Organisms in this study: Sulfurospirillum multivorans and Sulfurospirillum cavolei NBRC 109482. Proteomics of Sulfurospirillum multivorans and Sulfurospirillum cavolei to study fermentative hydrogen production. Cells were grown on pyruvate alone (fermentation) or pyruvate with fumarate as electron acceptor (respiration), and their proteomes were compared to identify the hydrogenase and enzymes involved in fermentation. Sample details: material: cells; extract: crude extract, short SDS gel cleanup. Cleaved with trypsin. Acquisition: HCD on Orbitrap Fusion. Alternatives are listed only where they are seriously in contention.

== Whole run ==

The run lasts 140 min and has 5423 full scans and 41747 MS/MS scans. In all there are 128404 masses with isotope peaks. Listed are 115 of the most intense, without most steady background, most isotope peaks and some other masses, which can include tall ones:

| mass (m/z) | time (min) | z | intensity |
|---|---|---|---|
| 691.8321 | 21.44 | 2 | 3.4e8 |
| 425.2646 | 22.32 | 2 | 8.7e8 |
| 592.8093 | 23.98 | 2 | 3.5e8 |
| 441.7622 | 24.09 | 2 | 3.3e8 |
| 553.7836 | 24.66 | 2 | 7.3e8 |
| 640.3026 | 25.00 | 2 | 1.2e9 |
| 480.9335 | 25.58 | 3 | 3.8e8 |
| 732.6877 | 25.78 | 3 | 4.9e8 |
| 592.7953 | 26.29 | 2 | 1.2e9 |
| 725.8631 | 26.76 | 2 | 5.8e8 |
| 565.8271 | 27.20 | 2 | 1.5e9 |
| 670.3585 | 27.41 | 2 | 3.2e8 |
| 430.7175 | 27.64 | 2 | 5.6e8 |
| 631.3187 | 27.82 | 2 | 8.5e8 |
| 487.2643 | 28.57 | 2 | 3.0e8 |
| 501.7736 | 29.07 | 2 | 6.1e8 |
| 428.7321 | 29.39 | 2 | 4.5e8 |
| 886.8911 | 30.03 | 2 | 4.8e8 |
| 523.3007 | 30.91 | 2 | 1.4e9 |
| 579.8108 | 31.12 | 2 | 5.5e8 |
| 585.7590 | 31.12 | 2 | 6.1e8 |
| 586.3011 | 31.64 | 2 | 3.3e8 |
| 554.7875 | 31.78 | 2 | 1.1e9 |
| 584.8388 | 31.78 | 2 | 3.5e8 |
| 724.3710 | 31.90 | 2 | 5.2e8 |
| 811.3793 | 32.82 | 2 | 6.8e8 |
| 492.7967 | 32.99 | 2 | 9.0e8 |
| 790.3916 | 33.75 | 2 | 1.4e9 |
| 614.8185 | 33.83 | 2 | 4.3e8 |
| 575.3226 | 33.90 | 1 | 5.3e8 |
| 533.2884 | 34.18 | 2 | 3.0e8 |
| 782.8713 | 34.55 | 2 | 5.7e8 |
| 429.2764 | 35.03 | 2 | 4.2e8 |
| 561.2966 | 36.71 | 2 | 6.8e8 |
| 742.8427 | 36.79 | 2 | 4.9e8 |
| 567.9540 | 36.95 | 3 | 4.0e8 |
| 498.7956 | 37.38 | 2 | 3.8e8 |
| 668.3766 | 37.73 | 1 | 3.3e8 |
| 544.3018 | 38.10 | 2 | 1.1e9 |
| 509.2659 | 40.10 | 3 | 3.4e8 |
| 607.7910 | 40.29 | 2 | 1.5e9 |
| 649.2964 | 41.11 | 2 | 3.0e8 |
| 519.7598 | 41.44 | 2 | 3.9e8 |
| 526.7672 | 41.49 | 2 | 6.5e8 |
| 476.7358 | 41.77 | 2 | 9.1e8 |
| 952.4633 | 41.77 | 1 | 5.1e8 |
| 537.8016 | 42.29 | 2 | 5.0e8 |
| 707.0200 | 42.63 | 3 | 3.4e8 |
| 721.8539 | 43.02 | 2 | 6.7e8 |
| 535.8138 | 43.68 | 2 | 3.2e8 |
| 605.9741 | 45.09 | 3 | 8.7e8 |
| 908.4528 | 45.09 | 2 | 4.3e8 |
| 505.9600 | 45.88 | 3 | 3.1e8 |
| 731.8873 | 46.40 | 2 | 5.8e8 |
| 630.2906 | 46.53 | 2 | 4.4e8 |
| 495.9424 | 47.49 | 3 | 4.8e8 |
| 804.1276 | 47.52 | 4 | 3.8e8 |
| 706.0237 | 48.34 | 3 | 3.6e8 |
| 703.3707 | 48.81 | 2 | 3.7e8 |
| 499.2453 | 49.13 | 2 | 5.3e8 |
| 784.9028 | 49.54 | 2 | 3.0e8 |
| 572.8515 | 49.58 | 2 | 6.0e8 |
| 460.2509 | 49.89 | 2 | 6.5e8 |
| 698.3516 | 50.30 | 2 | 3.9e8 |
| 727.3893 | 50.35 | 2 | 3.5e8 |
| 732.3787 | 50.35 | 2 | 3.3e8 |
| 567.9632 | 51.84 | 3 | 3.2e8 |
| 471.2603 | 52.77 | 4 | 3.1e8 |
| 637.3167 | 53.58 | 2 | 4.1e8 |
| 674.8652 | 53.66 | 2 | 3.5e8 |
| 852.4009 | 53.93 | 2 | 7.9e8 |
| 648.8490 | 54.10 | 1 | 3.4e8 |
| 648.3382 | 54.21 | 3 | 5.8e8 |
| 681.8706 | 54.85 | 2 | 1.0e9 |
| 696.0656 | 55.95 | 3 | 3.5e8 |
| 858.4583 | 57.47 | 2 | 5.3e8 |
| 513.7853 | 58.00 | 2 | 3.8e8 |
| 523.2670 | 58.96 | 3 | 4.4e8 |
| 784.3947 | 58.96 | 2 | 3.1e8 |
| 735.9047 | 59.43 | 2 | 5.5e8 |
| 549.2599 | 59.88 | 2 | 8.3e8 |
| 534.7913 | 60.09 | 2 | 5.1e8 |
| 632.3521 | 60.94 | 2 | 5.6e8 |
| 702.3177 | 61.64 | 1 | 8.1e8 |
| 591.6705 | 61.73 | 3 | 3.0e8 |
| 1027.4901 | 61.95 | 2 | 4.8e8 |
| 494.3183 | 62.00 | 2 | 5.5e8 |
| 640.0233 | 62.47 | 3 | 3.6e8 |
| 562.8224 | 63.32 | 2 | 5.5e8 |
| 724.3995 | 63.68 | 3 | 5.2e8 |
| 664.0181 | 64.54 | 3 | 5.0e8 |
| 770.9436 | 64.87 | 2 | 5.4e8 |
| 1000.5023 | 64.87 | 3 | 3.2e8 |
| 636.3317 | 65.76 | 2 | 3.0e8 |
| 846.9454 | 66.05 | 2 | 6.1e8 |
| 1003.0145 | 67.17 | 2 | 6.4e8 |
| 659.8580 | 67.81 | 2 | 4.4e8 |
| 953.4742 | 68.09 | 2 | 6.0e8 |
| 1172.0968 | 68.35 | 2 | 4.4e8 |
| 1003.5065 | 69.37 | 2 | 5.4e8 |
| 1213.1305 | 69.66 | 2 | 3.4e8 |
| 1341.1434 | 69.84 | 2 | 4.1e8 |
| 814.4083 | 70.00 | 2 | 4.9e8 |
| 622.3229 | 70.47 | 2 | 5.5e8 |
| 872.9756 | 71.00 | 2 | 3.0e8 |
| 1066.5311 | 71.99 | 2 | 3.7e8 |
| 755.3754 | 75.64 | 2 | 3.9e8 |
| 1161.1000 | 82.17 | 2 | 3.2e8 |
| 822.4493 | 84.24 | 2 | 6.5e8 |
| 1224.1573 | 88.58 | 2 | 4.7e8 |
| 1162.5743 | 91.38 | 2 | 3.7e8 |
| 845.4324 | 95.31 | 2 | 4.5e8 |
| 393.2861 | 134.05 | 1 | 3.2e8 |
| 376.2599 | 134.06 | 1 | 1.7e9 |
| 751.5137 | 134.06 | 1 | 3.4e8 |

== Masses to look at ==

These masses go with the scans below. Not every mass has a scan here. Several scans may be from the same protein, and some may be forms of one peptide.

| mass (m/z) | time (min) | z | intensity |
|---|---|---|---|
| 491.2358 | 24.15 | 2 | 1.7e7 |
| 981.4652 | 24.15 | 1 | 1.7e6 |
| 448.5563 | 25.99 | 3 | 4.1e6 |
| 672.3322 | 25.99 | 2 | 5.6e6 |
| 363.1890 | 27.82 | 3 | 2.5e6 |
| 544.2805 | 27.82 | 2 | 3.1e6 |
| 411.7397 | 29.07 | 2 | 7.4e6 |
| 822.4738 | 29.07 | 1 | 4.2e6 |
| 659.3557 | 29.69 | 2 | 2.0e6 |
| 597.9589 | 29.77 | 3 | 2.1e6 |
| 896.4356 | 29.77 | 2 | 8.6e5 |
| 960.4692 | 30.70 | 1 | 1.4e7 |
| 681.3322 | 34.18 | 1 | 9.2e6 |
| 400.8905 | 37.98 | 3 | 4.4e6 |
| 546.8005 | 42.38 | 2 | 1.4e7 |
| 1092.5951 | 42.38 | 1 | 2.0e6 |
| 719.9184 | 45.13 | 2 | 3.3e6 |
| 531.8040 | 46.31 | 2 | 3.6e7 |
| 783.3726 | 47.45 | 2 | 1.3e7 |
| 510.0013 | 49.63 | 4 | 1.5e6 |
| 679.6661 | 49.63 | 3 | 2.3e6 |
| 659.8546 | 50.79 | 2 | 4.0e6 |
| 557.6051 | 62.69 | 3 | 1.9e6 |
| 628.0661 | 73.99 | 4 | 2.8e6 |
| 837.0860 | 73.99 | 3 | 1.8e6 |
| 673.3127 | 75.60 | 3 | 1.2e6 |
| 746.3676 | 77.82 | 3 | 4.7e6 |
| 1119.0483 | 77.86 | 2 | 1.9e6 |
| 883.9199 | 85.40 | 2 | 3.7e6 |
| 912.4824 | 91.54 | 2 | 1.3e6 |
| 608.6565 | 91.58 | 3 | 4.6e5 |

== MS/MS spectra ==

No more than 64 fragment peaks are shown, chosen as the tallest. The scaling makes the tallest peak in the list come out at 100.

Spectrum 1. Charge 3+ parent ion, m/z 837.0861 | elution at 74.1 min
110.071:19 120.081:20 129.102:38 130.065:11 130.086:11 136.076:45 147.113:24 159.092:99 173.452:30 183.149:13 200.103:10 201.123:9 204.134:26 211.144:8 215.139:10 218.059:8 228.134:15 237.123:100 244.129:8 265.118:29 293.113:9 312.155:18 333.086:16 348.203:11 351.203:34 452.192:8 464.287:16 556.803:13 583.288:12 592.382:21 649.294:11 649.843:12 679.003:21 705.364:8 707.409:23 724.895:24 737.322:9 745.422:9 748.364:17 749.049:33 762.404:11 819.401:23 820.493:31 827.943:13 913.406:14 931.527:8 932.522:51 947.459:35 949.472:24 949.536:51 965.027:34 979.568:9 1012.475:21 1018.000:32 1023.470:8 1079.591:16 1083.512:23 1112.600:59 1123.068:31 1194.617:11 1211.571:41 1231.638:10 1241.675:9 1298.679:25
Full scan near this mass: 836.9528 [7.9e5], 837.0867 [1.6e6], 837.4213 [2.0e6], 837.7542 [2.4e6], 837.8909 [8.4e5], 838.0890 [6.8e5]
Proposed sequence: TYPLHGDEVAQWYEIDKIFGK - 0.99
Peak labels: 147.11: y1, 204.13: y2, 351.20: y3, 464.29: y4, 592.38: y5, 707.41: y6, 820.49: y7, 949.54: y8, 1112.60: y9, 556.80: y9^2+, 1298.68: y10, 649.84: y10^2+, 949.47: y16^2+, 1018.00: y17^2+, 1123.07: y19^2+, 749.05: y19^3+, 265.12: b2, 913.41: b8, 1012.48: b9, 1083.51: b10, 1211.57: b11, 129.10: y1-H2O, 130.09: y1-NH3, 931.53: y8-H2O, 705.36: y11-NH3^2+, 237.12: a2, 183.15: internal PL-CO, 200.10: internal AQ, 211.14: internal PL, 244.13: internal DK, 293.11: internal YE, 348.20: internal PLH, 649.29: internal PLHGDE, 110.07: immonium H, 120.08: immonium F, 136.08: immonium Y, 159.09: immonium W
Likely co-fragmented peptide: GC(+57.02)DFDFPVNFTNLK/2 at m/z 837.39, with 218.06: b2, 333.09: b3, 932.52: y8, 1079.59: y9, 1194.62: y10

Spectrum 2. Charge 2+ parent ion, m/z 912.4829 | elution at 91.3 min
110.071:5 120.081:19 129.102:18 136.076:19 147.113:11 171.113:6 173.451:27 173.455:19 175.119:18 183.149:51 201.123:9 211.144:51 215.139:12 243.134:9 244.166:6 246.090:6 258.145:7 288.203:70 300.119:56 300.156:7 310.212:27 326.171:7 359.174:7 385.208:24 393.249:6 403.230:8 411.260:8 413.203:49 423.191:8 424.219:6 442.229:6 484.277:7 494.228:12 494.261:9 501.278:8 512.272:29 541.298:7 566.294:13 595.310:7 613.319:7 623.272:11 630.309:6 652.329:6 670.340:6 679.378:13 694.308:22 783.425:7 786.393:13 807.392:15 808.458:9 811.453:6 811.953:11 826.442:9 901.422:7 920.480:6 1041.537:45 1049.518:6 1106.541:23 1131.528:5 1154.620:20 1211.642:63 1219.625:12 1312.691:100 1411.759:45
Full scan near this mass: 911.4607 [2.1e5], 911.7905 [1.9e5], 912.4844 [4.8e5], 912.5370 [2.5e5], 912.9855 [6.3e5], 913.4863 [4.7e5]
Proposed sequence: SDPIVTGIQSFIYDIR - 0.99
Peak labels: 175.12: y1, 288.20: y2, 403.23: y3, 566.29: y4, 679.38: y5, 826.44: y6, 1041.54: y8, 1154.62: y9, 1211.64: y10, 1312.69: y11, 1411.76: y12, 811.45: y14^2+, 300.12: b3, 413.20: b4, 512.27: b5, 613.32: b6, 670.34: b7, 783.43: b8, 494.26: b5-H2O, 595.31: b6-H2O, 652.33: b7-H2O, 385.21: a4, 484.28: a5, 171.11: internal GI, 183.15: internal PI-CO, 201.12: internal VT, 211.14: internal PI, 258.15: internal VTG, 310.21: internal PIV, 326.17: internal DPI, 411.26: internal PIVT, 120.08: immonium F, 136.08: immonium Y

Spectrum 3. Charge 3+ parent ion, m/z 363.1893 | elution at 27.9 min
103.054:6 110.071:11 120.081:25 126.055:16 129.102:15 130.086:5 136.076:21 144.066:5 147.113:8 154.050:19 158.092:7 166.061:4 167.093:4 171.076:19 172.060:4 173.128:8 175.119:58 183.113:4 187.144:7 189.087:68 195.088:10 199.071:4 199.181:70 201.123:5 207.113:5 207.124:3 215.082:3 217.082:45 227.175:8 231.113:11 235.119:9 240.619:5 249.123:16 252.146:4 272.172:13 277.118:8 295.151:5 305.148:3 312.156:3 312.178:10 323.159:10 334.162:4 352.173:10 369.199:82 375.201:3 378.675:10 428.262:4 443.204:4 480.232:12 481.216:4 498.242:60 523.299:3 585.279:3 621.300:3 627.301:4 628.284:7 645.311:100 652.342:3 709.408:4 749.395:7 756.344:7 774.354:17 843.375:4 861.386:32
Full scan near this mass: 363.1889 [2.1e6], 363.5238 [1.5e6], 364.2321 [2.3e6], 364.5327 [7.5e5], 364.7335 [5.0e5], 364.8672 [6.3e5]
Proposed sequence: LISEFEGHR - 0.99
Peak labels: 175.12: y1, 312.18: y2, 369.20: y3, 498.24: y4, 645.31: y5, 323.16: y5^2+, 774.35: y6, 861.39: y7, 227.18: b2, 158.09: y1-NH3, 295.15: y2-NH3, 352.17: y3-NH3, 480.23: y4-H2O, 481.22: y4-NH3, 240.62: y4-H2O^2+, 627.30: y5-H2O, 628.28: y5-NH3, 756.34: y6-H2O, 378.68: y6-H2O^2+, 843.38: y7-H2O, 199.18: a2, 167.09: internal GH-CO, 173.13: internal IS-CO, 183.11: internal IS-H2O, 189.09: internal SE-CO, 195.09: internal GH, 199.07: internal SE-H2O, 201.12: internal IS, 217.08: internal SE, 249.12: internal EF-CO, 277.12: internal EF, 110.07: immonium H, 120.08: immonium F

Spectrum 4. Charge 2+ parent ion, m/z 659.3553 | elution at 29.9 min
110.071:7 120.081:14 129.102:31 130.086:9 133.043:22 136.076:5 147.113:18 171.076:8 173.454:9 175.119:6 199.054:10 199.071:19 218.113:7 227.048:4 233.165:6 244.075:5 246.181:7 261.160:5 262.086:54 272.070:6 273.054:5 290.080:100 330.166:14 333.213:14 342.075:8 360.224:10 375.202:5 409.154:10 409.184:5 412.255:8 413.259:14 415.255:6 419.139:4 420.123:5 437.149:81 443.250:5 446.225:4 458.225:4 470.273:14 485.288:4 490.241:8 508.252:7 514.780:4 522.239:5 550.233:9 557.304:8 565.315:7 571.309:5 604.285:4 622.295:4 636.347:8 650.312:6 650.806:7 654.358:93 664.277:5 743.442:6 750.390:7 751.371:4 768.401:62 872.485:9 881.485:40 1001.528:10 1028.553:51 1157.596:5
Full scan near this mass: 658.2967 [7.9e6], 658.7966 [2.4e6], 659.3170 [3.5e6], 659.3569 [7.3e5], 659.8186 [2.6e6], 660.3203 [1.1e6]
Proposed sequence: TSKEEAALLAER - 0.90
Peak labels: 175.12: y1, 375.20: y3, 743.44: y7, 872.49: y8, 1001.53: y9, 565.32: y10^2+, 446.23: b4, 470.27: y4-H2O, 171.08: b2-H2O

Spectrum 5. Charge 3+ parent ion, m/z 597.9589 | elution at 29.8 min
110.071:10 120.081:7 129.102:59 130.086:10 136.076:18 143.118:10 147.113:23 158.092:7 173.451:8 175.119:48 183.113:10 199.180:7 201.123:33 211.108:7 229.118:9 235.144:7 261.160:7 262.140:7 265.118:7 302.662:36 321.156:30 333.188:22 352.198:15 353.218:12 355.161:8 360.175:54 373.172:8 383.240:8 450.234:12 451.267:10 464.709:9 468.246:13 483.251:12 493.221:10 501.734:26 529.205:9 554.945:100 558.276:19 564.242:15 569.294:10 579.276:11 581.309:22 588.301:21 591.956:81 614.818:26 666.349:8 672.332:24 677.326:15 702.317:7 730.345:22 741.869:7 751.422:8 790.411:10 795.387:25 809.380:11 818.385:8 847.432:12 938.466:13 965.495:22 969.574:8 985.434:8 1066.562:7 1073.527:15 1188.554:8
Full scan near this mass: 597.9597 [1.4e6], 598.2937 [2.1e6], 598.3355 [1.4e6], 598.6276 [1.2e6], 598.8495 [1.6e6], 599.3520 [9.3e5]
Proposed sequence: EYRDIIGPEDRDSAR - 0.99
Peak labels: 175.12: y1, 333.19: y3, 302.66: y5^2+, 360.18: y6^2+, 501.73: y9^2+, 558.28: y10^2+, 614.82: y11^2+, 672.33: y12^2+, 554.95: y14^3+, 564.24: b4, 677.33: b5, 790.41: b6, 847.43: b7, 1073.53: b9, 1188.55: b10, 730.35: b12^2+, 809.38: b14^2+, 158.09: y1-NH3, 702.32: y6-NH3, 464.71: y8-NH3^2+, 985.43: y9-NH3, 493.22: y9-NH3^2+, 741.87: y13-NH3^2+, 265.12: a2, 591.96: precursor-H2O^3+, 201.12: internal DI-CO, 229.12: internal DI, 136.08: immonium Y

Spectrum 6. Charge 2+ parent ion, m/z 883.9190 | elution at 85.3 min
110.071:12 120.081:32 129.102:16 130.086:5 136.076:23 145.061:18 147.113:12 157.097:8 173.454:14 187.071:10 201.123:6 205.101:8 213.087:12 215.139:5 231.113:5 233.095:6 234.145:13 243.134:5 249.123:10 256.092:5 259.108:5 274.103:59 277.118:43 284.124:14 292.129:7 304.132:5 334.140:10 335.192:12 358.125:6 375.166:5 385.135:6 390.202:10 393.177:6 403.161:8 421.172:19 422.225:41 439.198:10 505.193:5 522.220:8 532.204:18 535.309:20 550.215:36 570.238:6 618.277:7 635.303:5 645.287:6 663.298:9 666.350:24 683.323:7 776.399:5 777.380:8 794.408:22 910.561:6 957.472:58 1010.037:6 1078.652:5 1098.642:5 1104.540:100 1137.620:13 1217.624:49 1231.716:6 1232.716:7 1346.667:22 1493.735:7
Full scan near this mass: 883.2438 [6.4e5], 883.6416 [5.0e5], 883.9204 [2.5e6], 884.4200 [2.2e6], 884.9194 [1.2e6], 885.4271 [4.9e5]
Proposed sequence: SGEFEIFYQMLSTSK - 0.99
Peak labels: 147.11: y1, 234.15: y2, 335.19: y3, 422.23: y4, 535.31: y5, 666.35: y6, 794.41: y7, 957.47: y8, 1104.54: y9, 1217.62: y10, 1346.67: y11, 1493.74: y12, 145.06: b2, 274.10: b3, 421.17: b4, 550.22: b5, 663.30: b6, 129.10: y1-H2O, 130.09: y1-NH3, 776.40: y7-H2O, 777.38: y7-NH3, 256.09: b3-H2O, 403.16: b4-H2O, 532.20: b5-H2O, 645.29: b6-H2O, 393.18: a4, 522.22: a5, 635.30: a6, 187.07: internal GE, 201.12: internal LS, 215.14: internal EI-CO, 243.13: internal EI, 249.12: internal EF-CO, 259.11: internal EF-H2O, 277.12: internal EF, 292.13: internal YQ, 334.14: internal GEF, 390.20: internal FEI, 439.20: internal FYQ, 570.24: internal FYQM, 120.08: immonium F, 136.08: immonium Y

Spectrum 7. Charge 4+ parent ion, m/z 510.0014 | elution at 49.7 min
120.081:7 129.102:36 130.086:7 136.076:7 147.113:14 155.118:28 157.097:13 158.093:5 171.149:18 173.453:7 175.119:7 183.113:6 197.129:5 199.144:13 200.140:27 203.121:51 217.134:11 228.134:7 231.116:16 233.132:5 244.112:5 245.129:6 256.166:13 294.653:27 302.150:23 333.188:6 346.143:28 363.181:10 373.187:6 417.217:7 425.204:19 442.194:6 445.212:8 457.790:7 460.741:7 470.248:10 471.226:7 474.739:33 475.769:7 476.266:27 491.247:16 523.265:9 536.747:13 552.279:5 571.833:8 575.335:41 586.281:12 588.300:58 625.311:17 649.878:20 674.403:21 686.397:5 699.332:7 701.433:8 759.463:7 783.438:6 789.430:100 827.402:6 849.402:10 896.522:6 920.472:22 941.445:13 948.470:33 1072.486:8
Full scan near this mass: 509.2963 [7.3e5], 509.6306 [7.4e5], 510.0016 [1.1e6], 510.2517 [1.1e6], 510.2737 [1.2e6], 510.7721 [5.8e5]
Proposed sequence: FAHLNHEVPFGAEPSQEK - 0.90
Peak labels: 147.11: y1, 491.25: y4, 588.30: y5, 294.65: y5^2+, 849.40: b7, 425.20: b7^2+, 948.47: b8, 474.74: b8^2+, 523.27: b9^2+, 625.31: b11^2+, 129.10: y1-H2O, 130.09: y1-NH3, 699.33: y6-H2O, 536.75: y10-NH3^2+, 586.28: y11-NH3^2+, 920.47: a8, 302.15: internal PFG, 373.19: internal PFGA, 442.19: internal EPSQ, 120.08: immonium F

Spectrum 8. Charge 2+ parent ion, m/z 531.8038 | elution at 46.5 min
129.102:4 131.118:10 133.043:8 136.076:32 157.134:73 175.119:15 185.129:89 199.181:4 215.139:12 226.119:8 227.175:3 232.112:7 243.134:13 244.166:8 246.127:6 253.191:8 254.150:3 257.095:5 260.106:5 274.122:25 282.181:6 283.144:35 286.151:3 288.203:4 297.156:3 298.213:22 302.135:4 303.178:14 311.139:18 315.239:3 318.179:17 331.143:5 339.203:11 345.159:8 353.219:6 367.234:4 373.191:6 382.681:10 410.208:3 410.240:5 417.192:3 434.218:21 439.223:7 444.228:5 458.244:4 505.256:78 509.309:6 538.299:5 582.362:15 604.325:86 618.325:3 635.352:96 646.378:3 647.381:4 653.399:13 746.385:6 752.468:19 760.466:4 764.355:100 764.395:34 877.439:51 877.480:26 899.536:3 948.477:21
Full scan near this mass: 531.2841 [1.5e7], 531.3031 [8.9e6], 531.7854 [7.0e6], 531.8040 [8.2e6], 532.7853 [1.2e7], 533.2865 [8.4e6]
Proposed sequence: YFVAPQIPK - 0.90; ALIEPSYLR selected as M+1 - 0.05
Peak labels for the first candidate: 244.17: y2, 582.36: y5, 653.40: y6, 752.47: y7, 899.54: y8, 311.14: b2, 410.21: b3, 129.10: y1-H2O, 283.14: a2, 136.08: immonium Y
Likely co-fragmented peptide: LALC(+57.02)VAMGAR/2 at m/z 531.28, with 175.12: y1, 185.13: b2, 298.21: b3, 303.18: y3, 434.22: y4, 458.24: b4, 505.26: y5, 604.33: y6, 764.36: y7, 877.44: y8, 948.48: y9

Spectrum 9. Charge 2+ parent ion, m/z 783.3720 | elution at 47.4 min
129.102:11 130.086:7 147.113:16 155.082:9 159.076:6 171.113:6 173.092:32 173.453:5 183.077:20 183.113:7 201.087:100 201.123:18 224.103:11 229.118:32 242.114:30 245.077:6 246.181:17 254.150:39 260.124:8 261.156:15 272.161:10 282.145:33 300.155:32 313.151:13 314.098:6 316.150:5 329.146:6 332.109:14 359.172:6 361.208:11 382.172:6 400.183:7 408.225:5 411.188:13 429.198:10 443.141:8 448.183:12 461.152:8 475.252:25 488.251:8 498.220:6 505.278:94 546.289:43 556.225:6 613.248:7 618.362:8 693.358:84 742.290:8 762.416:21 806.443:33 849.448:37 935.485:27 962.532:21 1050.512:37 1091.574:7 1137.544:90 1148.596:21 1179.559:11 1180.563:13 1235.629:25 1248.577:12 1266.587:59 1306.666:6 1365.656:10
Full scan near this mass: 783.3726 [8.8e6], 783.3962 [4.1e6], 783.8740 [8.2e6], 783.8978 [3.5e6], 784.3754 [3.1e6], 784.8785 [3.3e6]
Proposed sequence: EAVESDEIFANDVK - 0.99
Peak labels: 147.11: y1, 246.18: y2, 361.21: y3, 475.25: y4, 546.29: y5, 693.36: y6, 806.44: y7, 935.49: y8, 1050.51: y9, 1137.54: y10, 1266.59: y11, 1365.66: y12, 201.09: b2, 300.16: b3, 429.20: b4, 129.10: y1-H2O, 130.09: y1-NH3, 1248.58: y11-H2O, 183.08: b2-H2O, 282.15: b3-H2O, 411.19: b4-H2O, 498.22: b5-H2O, 613.25: b6-H2O, 742.29: b7-H2O, 173.09: a2, 272.16: a3, 171.11: internal AV, 201.12: internal VE-CO, 229.12: internal VE, 245.08: internal DE, 314.10: internal ESD-H2O, 316.15: internal VES, 329.15: internal NDV, 332.11: internal ESD, 400.18: internal ANDV, 448.18: internal FAND, 461.15: internal ESDE
Likely co-fragmented peptide: ASTASGELSGSLPFNK/2 at m/z 783.40, with 159.08: b2, 260.12: b3, 261.16: y2, 408.23: y3, 505.28: y4, 618.36: y5, 762.42: y7, 849.45: y8, 962.53: y9, 1091.57: y10, 1148.60: y11, 1235.63: y12, 1306.67: y13

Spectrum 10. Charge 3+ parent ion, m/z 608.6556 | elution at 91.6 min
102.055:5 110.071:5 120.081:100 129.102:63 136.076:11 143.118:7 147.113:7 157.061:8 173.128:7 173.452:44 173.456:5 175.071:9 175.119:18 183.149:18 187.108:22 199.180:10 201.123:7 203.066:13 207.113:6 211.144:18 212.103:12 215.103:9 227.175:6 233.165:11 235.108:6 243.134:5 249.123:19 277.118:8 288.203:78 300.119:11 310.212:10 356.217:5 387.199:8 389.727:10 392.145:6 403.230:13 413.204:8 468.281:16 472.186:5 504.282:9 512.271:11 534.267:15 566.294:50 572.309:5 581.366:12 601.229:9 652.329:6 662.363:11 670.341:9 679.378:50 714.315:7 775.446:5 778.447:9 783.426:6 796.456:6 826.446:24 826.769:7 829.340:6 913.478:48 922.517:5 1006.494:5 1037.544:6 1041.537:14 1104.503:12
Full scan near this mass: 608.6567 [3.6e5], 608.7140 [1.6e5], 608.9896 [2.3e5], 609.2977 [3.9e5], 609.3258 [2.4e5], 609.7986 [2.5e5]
The same neutral mass as scan 2, at another charge and at about the same time. Shared peaks include scan 2's b8, y1, y2, y3, y4, y5, y6 and y8.
Proposed sequence: SDPIVTGIQSFIYDIR - 0.99
Peak labels: 175.12: y1, 288.20: y2, 403.23: y3, 566.29: y4, 679.38: y5, 826.45: y6, 913.48: y7, 1041.54: y8, 203.07: b2, 300.12: b3, 413.20: b4, 512.27: b5, 670.34: b7, 783.43: b8, 652.33: b7-H2O, 175.07: a2, 173.13: internal VT-CO, 183.15: internal PI-CO, 201.12: internal VT, 207.11: internal SF-CO, 211.14: internal PI, 235.11: internal SF, 310.21: internal PIV, 468.28: internal PIVTG, 581.37: internal PIVTGI, 120.08: immonium F, 136.08: immonium Y

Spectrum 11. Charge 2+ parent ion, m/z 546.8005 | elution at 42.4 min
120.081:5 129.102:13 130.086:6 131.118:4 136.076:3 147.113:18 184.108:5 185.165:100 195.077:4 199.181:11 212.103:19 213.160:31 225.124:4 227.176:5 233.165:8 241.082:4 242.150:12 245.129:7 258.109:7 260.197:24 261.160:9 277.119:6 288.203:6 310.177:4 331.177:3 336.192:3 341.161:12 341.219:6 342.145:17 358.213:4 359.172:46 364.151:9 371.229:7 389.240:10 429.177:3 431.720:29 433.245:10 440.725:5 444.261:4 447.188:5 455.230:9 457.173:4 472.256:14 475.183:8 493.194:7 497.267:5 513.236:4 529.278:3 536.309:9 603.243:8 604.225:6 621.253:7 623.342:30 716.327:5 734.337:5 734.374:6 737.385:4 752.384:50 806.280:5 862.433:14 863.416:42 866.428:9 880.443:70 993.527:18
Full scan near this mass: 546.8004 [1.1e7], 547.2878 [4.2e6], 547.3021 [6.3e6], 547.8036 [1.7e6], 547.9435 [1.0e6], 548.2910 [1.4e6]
Proposed sequence: VLQESFEIK - 0.99
Peak labels: 147.11: y1, 260.20: y2, 389.24: y3, 536.31: y4, 623.34: y5, 752.38: y6, 880.44: y7, 440.73: y7^2+, 993.53: y8, 497.27: y8^2+, 213.16: b2, 341.22: b3, 129.10: y1-H2O, 130.09: y1-NH3, 371.23: y3-H2O, 734.37: y6-H2O, 862.43: y7-H2O, 863.42: y7-NH3, 431.72: y7-H2O^2+, 185.17: a2, 242.15: internal LQ, 258.11: internal QE, 277.12: internal FE, 364.15: internal ESF, 493.19: internal ESFE, 120.08: immonium F

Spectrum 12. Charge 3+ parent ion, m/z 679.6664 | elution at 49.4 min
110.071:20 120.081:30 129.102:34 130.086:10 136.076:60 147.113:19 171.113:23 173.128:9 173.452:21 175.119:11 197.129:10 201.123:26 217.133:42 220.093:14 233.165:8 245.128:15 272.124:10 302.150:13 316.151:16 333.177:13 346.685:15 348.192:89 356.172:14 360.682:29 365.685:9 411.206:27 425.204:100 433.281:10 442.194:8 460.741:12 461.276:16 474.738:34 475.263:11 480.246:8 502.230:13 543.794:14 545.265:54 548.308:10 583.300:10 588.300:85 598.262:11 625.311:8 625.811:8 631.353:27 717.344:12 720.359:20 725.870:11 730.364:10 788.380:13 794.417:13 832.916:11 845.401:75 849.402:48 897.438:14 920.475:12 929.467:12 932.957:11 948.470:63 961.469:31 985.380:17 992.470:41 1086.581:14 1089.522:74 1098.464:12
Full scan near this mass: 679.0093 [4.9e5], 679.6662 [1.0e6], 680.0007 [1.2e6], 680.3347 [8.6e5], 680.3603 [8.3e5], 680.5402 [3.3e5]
Same neutral mass as scan 7, in a different charge state and at about the same time. The peaks in common include scan 7's b7, b7^2+, b8, b8^2+, b11^2+, y1 and y5.
Proposed sequence: FAHLNHEVPFGAEPSQEK - 0.99
Peak labels: 147.11: y1, 588.30: y5, 717.34: y6, 788.38: y7, 845.40: y8, 992.47: y9, 1089.52: y10, 545.27: y10^2+, 356.17: b3, 583.30: b5, 720.36: b6, 360.68: b6^2+, 849.40: b7, 425.20: b7^2+, 948.47: b8, 474.74: b8^2+, 625.31: b11^2+, 129.10: y1-H2O, 130.09: y1-NH3, 920.48: a8, 197.13: internal VP, 217.13: internal PF-CO, 245.13: internal PF, 302.15: internal PFG, 442.19: internal EPSQ, 502.23: internal PFGAE, 110.07: immonium H, 120.08: immonium F, 625.81: b11^2+ 13C

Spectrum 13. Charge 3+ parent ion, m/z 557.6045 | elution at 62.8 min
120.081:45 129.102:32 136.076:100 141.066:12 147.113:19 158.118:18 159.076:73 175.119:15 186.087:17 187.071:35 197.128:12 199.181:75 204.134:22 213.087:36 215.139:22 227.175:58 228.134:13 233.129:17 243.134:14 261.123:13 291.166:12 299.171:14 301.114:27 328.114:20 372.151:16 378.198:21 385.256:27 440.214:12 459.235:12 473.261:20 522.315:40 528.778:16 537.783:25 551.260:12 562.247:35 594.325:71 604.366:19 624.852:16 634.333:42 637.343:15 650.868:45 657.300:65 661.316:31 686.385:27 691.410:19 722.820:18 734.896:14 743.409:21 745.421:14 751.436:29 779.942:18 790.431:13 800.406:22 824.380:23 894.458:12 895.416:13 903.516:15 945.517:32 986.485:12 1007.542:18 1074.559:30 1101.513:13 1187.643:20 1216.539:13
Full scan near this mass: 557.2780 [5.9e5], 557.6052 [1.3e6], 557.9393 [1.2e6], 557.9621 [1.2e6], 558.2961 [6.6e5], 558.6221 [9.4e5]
Proposed sequence: ILMPDDWYDHPLR - 0.99
Peak labels: 175.12: y1, 385.26: y3, 522.32: y4, 637.34: y5, 800.41: y6, 986.49: y7, 1101.51: y8, 551.26: y8^2+, 1216.54: y9, 657.30: y10^2+, 722.82: y11^2+, 227.18: b2, 199.18: a2, 328.11: internal PDD, 136.08: immonium Y
Likely co-fragmented peptide: DANALLEGHFLLSSGK/3 at m/z 557.96, with 147.11: y1, 187.07: b2, 204.13: y2, 291.17: y3, 301.11: b3, 372.15: b4, 378.20: y4, 604.37: y6, 751.44: y7, 945.52: y9, 1074.56: y10, 1187.64: y11

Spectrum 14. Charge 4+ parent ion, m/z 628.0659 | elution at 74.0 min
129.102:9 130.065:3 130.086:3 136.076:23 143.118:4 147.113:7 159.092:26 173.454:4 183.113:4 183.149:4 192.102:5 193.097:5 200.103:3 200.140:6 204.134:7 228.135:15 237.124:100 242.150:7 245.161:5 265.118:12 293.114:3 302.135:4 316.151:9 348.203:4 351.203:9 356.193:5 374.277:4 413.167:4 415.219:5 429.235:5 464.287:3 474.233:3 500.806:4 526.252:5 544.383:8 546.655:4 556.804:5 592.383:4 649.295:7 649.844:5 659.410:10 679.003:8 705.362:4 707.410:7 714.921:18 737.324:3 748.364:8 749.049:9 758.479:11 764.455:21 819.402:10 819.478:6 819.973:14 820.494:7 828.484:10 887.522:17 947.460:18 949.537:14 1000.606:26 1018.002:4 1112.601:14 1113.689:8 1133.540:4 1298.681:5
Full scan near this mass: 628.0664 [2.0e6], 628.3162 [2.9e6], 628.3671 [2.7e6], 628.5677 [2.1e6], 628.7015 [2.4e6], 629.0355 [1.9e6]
Same neutral mass as scan 1, in a different charge state and at about the same time. The peaks in common include scan 1's y7, y8, y9, y9^2+, y10, y10^2+, y17^2+ and y19^3+.
Proposed sequence: TYPLHGDEVAQWYEIDKIFGK - 0.99
Peak labels: 147.11: y1, 204.13: y2, 351.20: y3, 464.29: y4, 592.38: y5, 707.41: y6, 820.49: y7, 949.54: y8, 1112.60: y9, 556.80: y9^2+, 1298.68: y10, 649.84: y10^2+, 1018.00: y17^2+, 679.00: y17^3+, 749.05: y19^3+, 265.12: b2, 129.10: y1-H2O, 130.09: y1-NH3, 705.36: y11-NH3^2+, 237.12: a2, 200.10: internal AQ, 293.11: internal YE, 348.20: internal PLH, 649.30: internal PLHGDE, 136.08: immonium Y, 159.09: immonium W
Likely co-fragmented peptide: GGLQVSDLILEVDGIKVK/3 at m/z 628.37, with 228.14: b3, 356.19: b4, 374.28: y3, 544.38: y5, 659.41: y6, 758.48: y7, 887.52: y8, 1000.61: y9, 1113.69: y10

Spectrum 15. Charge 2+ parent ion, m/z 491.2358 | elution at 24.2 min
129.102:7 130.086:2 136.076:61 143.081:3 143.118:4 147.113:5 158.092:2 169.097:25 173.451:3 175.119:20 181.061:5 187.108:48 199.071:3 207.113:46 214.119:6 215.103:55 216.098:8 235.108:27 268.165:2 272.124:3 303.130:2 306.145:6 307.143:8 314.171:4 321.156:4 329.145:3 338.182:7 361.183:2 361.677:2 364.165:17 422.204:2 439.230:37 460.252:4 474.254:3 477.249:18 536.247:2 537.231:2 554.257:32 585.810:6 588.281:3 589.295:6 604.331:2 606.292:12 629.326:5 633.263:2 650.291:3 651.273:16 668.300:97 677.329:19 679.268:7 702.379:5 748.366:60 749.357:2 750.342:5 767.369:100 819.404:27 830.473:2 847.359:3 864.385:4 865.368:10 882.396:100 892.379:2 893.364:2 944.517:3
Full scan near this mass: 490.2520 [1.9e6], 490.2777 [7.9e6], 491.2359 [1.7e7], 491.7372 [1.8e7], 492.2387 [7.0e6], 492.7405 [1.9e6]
Proposed sequence: VDVNDTYR - 0.99
Peak labels: 175.12: y1, 338.18: y2, 439.23: y3, 554.26: y4, 668.30: y5, 767.37: y6, 882.40: y7, 215.10: b2, 314.17: b3, 158.09: y1-NH3, 321.16: y2-NH3, 422.20: y3-NH3, 536.25: y4-H2O, 537.23: y4-NH3, 650.29: y5-H2O, 651.27: y5-NH3, 749.36: y6-H2O, 750.34: y6-NH3, 864.39: y7-H2O, 865.37: y7-NH3, 187.11: a2, 214.12: internal VN, 329.15: internal DVN, 136.08: immonium Y

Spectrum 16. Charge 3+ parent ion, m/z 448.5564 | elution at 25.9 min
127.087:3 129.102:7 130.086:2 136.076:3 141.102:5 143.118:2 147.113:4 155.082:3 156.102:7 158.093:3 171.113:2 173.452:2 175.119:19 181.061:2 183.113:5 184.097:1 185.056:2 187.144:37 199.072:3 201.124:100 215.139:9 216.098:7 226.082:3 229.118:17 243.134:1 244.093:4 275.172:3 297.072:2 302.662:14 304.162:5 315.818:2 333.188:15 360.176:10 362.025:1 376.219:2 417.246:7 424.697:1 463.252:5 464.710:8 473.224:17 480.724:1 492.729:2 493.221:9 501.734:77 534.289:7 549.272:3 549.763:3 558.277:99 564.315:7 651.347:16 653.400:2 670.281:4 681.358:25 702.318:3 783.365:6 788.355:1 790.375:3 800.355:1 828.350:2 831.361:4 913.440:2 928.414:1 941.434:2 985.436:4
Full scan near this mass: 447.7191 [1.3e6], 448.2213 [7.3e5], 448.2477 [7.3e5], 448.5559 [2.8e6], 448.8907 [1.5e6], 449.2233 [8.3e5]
Compared with scan 5, the neutral mass is about 448.21 Da lighter. Recurring here: that scan's y1, y3, y5^2+, y6^2+, y9^2+ and y10^2+. Moved by the same mass: scan 5's b5 to 229.12 (b2 here).
Proposed sequence: DIIGPEDRDSAR - 0.99
Peak labels: 175.12: y1, 333.19: y3, 302.66: y5^2+, 360.18: y6^2+, 424.70: y7^2+, 473.22: y8^2+, 501.73: y9^2+, 558.28: y10^2+, 229.12: b2, 158.09: y1-NH3, 216.10: y4-NH3^2+, 702.32: y6-NH3, 831.36: y7-NH3, 928.41: y8-NH3, 464.71: y8-NH3^2+, 985.44: y9-NH3, 492.73: y9-H2O^2+, 493.22: y9-NH3^2+, 549.27: y10-H2O^2+, 201.12: a2, 127.09: internal GP-CO, 143.12: internal IG-CO, 155.08: internal GP, 171.11: internal IG

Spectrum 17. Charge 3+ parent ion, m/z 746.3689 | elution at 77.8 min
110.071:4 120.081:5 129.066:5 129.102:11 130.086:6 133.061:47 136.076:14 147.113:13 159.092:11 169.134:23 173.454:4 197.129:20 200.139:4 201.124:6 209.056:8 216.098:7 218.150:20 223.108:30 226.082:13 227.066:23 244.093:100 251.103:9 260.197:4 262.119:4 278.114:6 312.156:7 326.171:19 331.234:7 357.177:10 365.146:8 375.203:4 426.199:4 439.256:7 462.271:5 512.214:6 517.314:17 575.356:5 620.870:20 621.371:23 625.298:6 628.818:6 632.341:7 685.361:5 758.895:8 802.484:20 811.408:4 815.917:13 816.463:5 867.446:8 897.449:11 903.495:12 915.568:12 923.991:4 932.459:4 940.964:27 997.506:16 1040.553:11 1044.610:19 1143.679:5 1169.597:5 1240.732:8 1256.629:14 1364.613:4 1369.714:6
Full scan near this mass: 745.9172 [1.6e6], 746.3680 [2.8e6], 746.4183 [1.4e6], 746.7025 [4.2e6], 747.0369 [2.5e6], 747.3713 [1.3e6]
Proposed sequence: DQLSYNFLSEHSAIDWLAK - 0.99
Peak labels: 147.11: y1, 218.15: y2, 331.23: y3, 517.31: y4, 632.34: y5, 816.46: y7, 903.50: y8, 1040.55: y9, 1169.60: y10, 1256.63: y11, 628.82: y11^2+, 1369.71: y12, 685.36: y12^2+, 758.90: y13^2+, 815.92: y14^2+, 897.45: y15^2+, 940.96: y16^2+, 997.51: y17^2+, 244.09: b2, 357.18: b3, 129.10: y1-H2O, 130.09: y1-NH3, 200.14: y2-H2O, 201.12: y2-NH3, 932.46: y16-NH3^2+, 226.08: b2-H2O, 227.07: b2-NH3, 426.20: b4-H2O, 216.10: a2, 223.11: internal SY-CO, 251.10: internal SY, 262.12: internal NF, 278.11: internal YN, 365.15: internal SYN, 375.20: internal NFL, 512.21: internal SYNF, 110.07: immonium H, 120.08: immonium F, 136.08: immonium Y, 159.09: immonium W

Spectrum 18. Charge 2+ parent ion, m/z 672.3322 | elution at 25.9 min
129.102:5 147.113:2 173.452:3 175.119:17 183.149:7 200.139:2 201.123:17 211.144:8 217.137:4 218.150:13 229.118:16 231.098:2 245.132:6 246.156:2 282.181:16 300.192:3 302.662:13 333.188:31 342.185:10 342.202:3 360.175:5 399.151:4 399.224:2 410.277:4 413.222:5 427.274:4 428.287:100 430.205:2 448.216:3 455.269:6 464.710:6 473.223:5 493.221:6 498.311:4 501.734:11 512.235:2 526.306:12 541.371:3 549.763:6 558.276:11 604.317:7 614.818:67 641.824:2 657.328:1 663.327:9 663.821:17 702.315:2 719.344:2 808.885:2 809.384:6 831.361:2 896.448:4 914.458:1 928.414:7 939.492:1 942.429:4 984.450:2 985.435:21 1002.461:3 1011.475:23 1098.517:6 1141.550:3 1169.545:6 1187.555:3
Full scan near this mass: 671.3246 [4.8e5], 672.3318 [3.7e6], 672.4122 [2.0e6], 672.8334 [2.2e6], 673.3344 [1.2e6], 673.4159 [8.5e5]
The same neutral mass as scan 16, in a different charge state and at about the same time. Shared peaks include that scan's b2, y1, y3, y6^2+, y8^2+, y9^2+ and y10^2+.
Proposed sequence: DIIGPEDRDSAR - 0.99
Peak labels: 175.12: y1, 246.16: y2, 333.19: y3, 448.22: y4, 604.32: y5, 719.34: y6, 360.18: y6^2+, 473.22: y8^2+, 1002.46: y9, 501.73: y9^2+, 558.28: y10^2+, 614.82: y11^2+, 229.12: b2, 342.20: b3, 399.22: b4, 896.45: b8, 1011.48: b9, 1098.52: b10, 549.76: b10^2+, 1169.55: b11, 430.21: y4-H2O, 702.32: y6-NH3, 831.36: y7-NH3, 928.41: y8-NH3, 464.71: y8-NH3^2+, 984.45: y9-H2O, 985.44: y9-NH3, 493.22: y9-NH3^2+, 201.12: a2, 1141.55: a11, 663.33: precursor-H2O^2+, 663.82: precursor-NH3^2+, 399.15: internal GPED

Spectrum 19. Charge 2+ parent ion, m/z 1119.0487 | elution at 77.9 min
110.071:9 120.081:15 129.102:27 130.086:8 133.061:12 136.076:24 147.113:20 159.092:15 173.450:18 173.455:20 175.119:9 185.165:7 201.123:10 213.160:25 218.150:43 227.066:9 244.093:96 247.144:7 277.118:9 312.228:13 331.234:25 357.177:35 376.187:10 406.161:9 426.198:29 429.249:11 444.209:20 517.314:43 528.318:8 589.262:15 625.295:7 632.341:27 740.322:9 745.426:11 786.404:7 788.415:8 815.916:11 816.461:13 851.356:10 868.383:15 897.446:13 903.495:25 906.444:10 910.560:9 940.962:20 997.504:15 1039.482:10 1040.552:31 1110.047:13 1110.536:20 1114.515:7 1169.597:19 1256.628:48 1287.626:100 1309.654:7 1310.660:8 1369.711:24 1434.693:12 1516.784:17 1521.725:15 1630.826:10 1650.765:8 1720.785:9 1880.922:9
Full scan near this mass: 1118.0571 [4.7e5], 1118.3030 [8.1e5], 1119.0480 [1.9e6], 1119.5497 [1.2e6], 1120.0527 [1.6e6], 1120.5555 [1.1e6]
Same neutral mass as scan 17, in a different charge state and at about the same time. Shared peaks include scan 17's y9, y10, y11, y12, y14^2+, y15^2+, y16^2+ and y17^2+.
Proposed sequence: DQLSYNFLSEHSAIDWLAK - 0.99
Peak labels: 147.11: y1, 218.15: y2, 331.23: y3, 517.31: y4, 632.34: y5, 745.43: y6, 816.46: y7, 903.50: y8, 1040.55: y9, 1169.60: y10, 1256.63: y11, 1369.71: y12, 1516.78: y13, 1630.83: y14, 815.92: y14^2+, 897.45: y15^2+, 1880.92: y16, 940.96: y16^2+, 997.50: y17^2+, 244.09: b2, 357.18: b3, 444.21: b4, 868.38: b7, 1720.79: b15, 129.10: y1-H2O, 130.09: y1-NH3, 201.12: y2-NH3, 227.07: b2-NH3, 426.20: b4-H2O, 589.26: b5-H2O, 851.36: b7-NH3, 1110.05: precursor-H2O^2+, 1110.54: precursor-NH3^2+, 110.07: immonium H, 120.08: immonium F, 136.08: immonium Y, 159.09: immonium W

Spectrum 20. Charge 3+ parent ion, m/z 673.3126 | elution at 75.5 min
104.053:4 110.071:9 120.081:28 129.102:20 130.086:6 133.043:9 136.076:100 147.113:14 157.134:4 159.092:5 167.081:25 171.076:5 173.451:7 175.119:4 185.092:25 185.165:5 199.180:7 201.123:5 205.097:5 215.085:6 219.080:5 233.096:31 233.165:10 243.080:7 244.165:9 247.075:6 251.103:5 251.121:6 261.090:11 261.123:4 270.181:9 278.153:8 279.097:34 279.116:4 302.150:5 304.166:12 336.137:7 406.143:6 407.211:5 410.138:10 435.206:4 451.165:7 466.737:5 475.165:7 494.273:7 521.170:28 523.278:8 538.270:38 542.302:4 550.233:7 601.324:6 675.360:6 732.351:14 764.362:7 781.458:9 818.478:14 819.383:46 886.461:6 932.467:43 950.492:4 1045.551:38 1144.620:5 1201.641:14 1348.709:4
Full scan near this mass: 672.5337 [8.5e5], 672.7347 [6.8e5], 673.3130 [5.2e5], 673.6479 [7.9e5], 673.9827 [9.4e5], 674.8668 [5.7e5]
Proposed sequence: EMYDMFGVIISGHPYMK - 0.99
Peak labels: 147.11: y1, 278.15: y2, 538.27: y4, 732.35: y6, 819.38: y7, 932.47: y8, 466.74: y8^2+, 1045.55: y9, 523.28: y9^2+, 1144.62: y10, 1201.64: y11, 601.32: y11^2+, 1348.71: y12, 261.09: b2, 129.10: y1-H2O, 130.09: y1-NH3, 243.08: b2-H2O, 406.14: b3-H2O, 521.17: b4-H2O, 233.10: a2, 201.12: internal IS, 205.10: internal FG, 219.08: internal DM-CO, 247.08: internal DM, 251.10: internal YD-CO, 251.12: internal MF-CO, 261.12: internal PY, 270.18: internal GVI, 279.10: internal YD, 279.12: internal MF, 304.17: internal FGV, 336.14: internal MFG, 410.14: internal MYD, 435.21: internal MFGV, 451.17: internal DMFG, 104.05: immonium M, 110.07: immonium H, 120.08: immonium F, 136.08: immonium Y

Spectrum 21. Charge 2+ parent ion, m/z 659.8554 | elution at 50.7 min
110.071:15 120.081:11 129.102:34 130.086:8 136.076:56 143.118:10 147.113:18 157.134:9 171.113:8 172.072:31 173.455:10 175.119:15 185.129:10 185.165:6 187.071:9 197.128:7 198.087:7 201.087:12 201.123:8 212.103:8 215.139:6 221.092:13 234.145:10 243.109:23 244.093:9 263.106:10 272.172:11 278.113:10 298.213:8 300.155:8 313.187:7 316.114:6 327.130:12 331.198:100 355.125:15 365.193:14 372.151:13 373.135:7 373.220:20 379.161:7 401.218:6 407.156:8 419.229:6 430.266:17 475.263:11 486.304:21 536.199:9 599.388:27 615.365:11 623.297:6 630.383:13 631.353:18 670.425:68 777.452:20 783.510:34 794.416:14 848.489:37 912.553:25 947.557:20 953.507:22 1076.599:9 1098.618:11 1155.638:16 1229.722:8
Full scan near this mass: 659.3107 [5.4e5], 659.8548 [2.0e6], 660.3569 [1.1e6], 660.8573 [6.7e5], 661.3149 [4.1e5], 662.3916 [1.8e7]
Proposed sequence: YGGEEIAIITPR - 0.99
Peak labels: 175.12: y1, 272.17: y2, 373.22: y3, 486.30: y4, 599.39: y5, 670.43: y6, 783.51: y7, 912.55: y8, 1098.62: y10, 1155.64: y11, 221.09: b2, 278.11: b3, 407.16: b4, 536.20: b5, 379.16: a4, 244.09: internal GGE, 298.21: internal IAI, 316.11: internal GEE, 373.14: internal GGEE, 136.08: immonium Y
Likely co-fragmented peptide: GNAEVAFSIVPSK/2 at m/z 659.85, with 147.11: y1, 172.07: b2, 234.15: y2, 243.11: b3, 331.20: y3, 372.15: b4, 430.27: y4, 630.38: y6, 777.45: y7, 848.49: y8, 947.56: y9, 1076.60: y10

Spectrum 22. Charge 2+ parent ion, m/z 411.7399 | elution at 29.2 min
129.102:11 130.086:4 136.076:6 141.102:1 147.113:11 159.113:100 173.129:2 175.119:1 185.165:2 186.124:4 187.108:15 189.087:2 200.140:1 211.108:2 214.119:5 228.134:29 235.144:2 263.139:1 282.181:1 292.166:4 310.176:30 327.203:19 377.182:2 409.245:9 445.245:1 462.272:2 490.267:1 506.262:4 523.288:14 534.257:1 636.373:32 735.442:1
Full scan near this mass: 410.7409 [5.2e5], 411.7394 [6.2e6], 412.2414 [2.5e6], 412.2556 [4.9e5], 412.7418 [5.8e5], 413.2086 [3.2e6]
Proposed sequence: SVINVYK - 0.99
Peak labels: 147.11: y1, 310.18: y2, 409.25: y3, 523.29: y4, 636.37: y5, 735.44: y6, 187.11: b2, 129.10: y1-H2O, 130.09: y1-NH3, 292.17: y2-H2O, 506.26: y4-NH3, 282.18: b3-H2O, 159.11: a2, 186.12: internal NV-CO, 200.14: internal IN-CO, 214.12: internal NV, 228.13: internal IN, 235.14: internal VY-CO, 263.14: internal VY, 327.20: internal VIN, 377.18: internal NVY, 490.27: internal INVY, 136.08: immonium Y

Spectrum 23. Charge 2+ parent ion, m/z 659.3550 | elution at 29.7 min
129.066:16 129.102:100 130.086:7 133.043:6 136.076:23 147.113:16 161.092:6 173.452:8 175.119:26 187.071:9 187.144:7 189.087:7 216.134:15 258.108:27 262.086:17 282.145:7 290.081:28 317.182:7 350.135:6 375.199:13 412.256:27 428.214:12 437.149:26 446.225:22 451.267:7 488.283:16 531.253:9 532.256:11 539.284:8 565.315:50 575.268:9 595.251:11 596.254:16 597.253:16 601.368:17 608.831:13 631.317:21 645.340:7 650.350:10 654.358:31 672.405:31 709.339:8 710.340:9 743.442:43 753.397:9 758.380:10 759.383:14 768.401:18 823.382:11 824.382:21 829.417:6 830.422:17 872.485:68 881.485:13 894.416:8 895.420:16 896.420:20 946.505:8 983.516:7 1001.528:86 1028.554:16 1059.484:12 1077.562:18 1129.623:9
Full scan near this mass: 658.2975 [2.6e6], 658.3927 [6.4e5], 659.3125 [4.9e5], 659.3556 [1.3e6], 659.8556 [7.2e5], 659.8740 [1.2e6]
The same precursor as scan 4 and at about the same time. Recurring here: that scan's b4, y1, y3, y7, y8, y9 and y10^2+.
Proposed sequence: TSKEEAALLAER - 0.99
Peak labels: 175.12: y1, 375.20: y3, 488.28: y4, 601.37: y5, 672.41: y6, 743.44: y7, 872.49: y8, 1001.53: y9, 1129.62: y10, 565.32: y10^2+, 608.83: y11^2+, 189.09: b2, 317.18: b3, 446.23: b4, 575.27: b5, 830.42: b8, 983.52: y9-H2O, 428.21: b4-H2O, 161.09: a2, 650.35: precursor-H2O^2+, 216.13: internal SK

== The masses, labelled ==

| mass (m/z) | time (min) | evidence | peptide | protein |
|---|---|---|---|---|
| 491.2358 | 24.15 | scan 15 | VDVNDTYR | nuoC |
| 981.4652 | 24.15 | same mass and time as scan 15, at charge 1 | VDVNDTYR | nuoC |
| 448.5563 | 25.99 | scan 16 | DIIGPEDRDSAR | nuoC |
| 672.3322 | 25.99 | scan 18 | DIIGPEDRDSAR | nuoC |
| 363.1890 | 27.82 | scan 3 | LISEFEGHR | TRAP-type uncharacterized transport system, fused permease component (A0AA86AKS7) |
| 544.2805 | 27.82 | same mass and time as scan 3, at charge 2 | LISEFEGHR | TRAP-type uncharacterized transport system, fused permease component (A0AA86AKS7) |
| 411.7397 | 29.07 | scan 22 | SVINVYK | nuoC |
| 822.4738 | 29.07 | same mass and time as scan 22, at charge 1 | SVINVYK | nuoC |
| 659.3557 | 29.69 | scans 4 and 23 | TSKEEAALLAER | diguanylate cyclase (A0AA86AK11) |
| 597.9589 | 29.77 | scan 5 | EYRDIIGPEDRDSAR | nuoC |
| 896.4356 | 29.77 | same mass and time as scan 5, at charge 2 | EYRDIIGPEDRDSAR | nuoC |
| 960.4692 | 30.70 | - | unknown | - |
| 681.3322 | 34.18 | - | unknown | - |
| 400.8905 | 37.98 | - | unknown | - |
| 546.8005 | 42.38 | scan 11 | VLQESFEIK | nuoC |
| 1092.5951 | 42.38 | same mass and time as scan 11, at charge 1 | VLQESFEIK | nuoC |
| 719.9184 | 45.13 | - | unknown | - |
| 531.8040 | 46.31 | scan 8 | YFVAPQIPK | nuoC |
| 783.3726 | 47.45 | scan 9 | EAVESDEIFANDVK | nuoC |
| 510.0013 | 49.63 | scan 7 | FAHLNHEVPFGAEPSQEK | nuoC |
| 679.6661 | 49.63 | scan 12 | FAHLNHEVPFGAEPSQEK | nuoC |
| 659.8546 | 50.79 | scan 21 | YGGEEIAIITPR | diguanylate cyclase (A0AA86AK11) |
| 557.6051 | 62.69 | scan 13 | ILMPDDWYDHPLR | nuoC |
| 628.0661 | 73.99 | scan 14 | TYPLHGDEVAQWYEIDKIFGK | nuoC |
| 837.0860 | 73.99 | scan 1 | TYPLHGDEVAQWYEIDKIFGK | nuoC |
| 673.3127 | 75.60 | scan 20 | EMYDMFGVIISGHPYMK | nuoC |
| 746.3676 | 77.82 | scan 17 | DQLSYNFLSEHSAIDWLAK | nuoC |
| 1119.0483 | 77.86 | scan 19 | DQLSYNFLSEHSAIDWLAK | nuoC |
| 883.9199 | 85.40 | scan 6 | SGEFEIFYQMLSTSK | nuoC |
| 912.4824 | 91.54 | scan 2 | SDPIVTGIQSFIYDIR | TRAP-type uncharacterized transport system, fused permease component (A0AA86AKS7) |
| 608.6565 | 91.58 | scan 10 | SDPIVTGIQSFIYDIR | TRAP-type uncharacterized transport system, fused permease component (A0AA86AKS7) |

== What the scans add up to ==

- Scans 1, 5, 6, 7, 8, 9, 11, 12, 13, 14, 15, 16, 17, 18, 19, 20 and 22: 13 peptides of NADH-quinone oxidoreductase subunit C (nuoC, A0AA86AJM8). These scans cover residues 20-51, 78-111, 129-135, 143-159, 161-173 and 175-236 of its 265 residues.
- Scans 2, 3 and 10: 2 peptides of TRAP-type uncharacterized transport system, fused permease component (SMUL_0405, A0AA86AKS7). These scans cover residues 13-21 and 550-565 of its 691 residues.
- Scans 4, 21 and 23: 2 peptides of diguanylate cyclase (SMUL_0859, A0AA86AK11). These scans cover residues 188-211 of its 276 residues.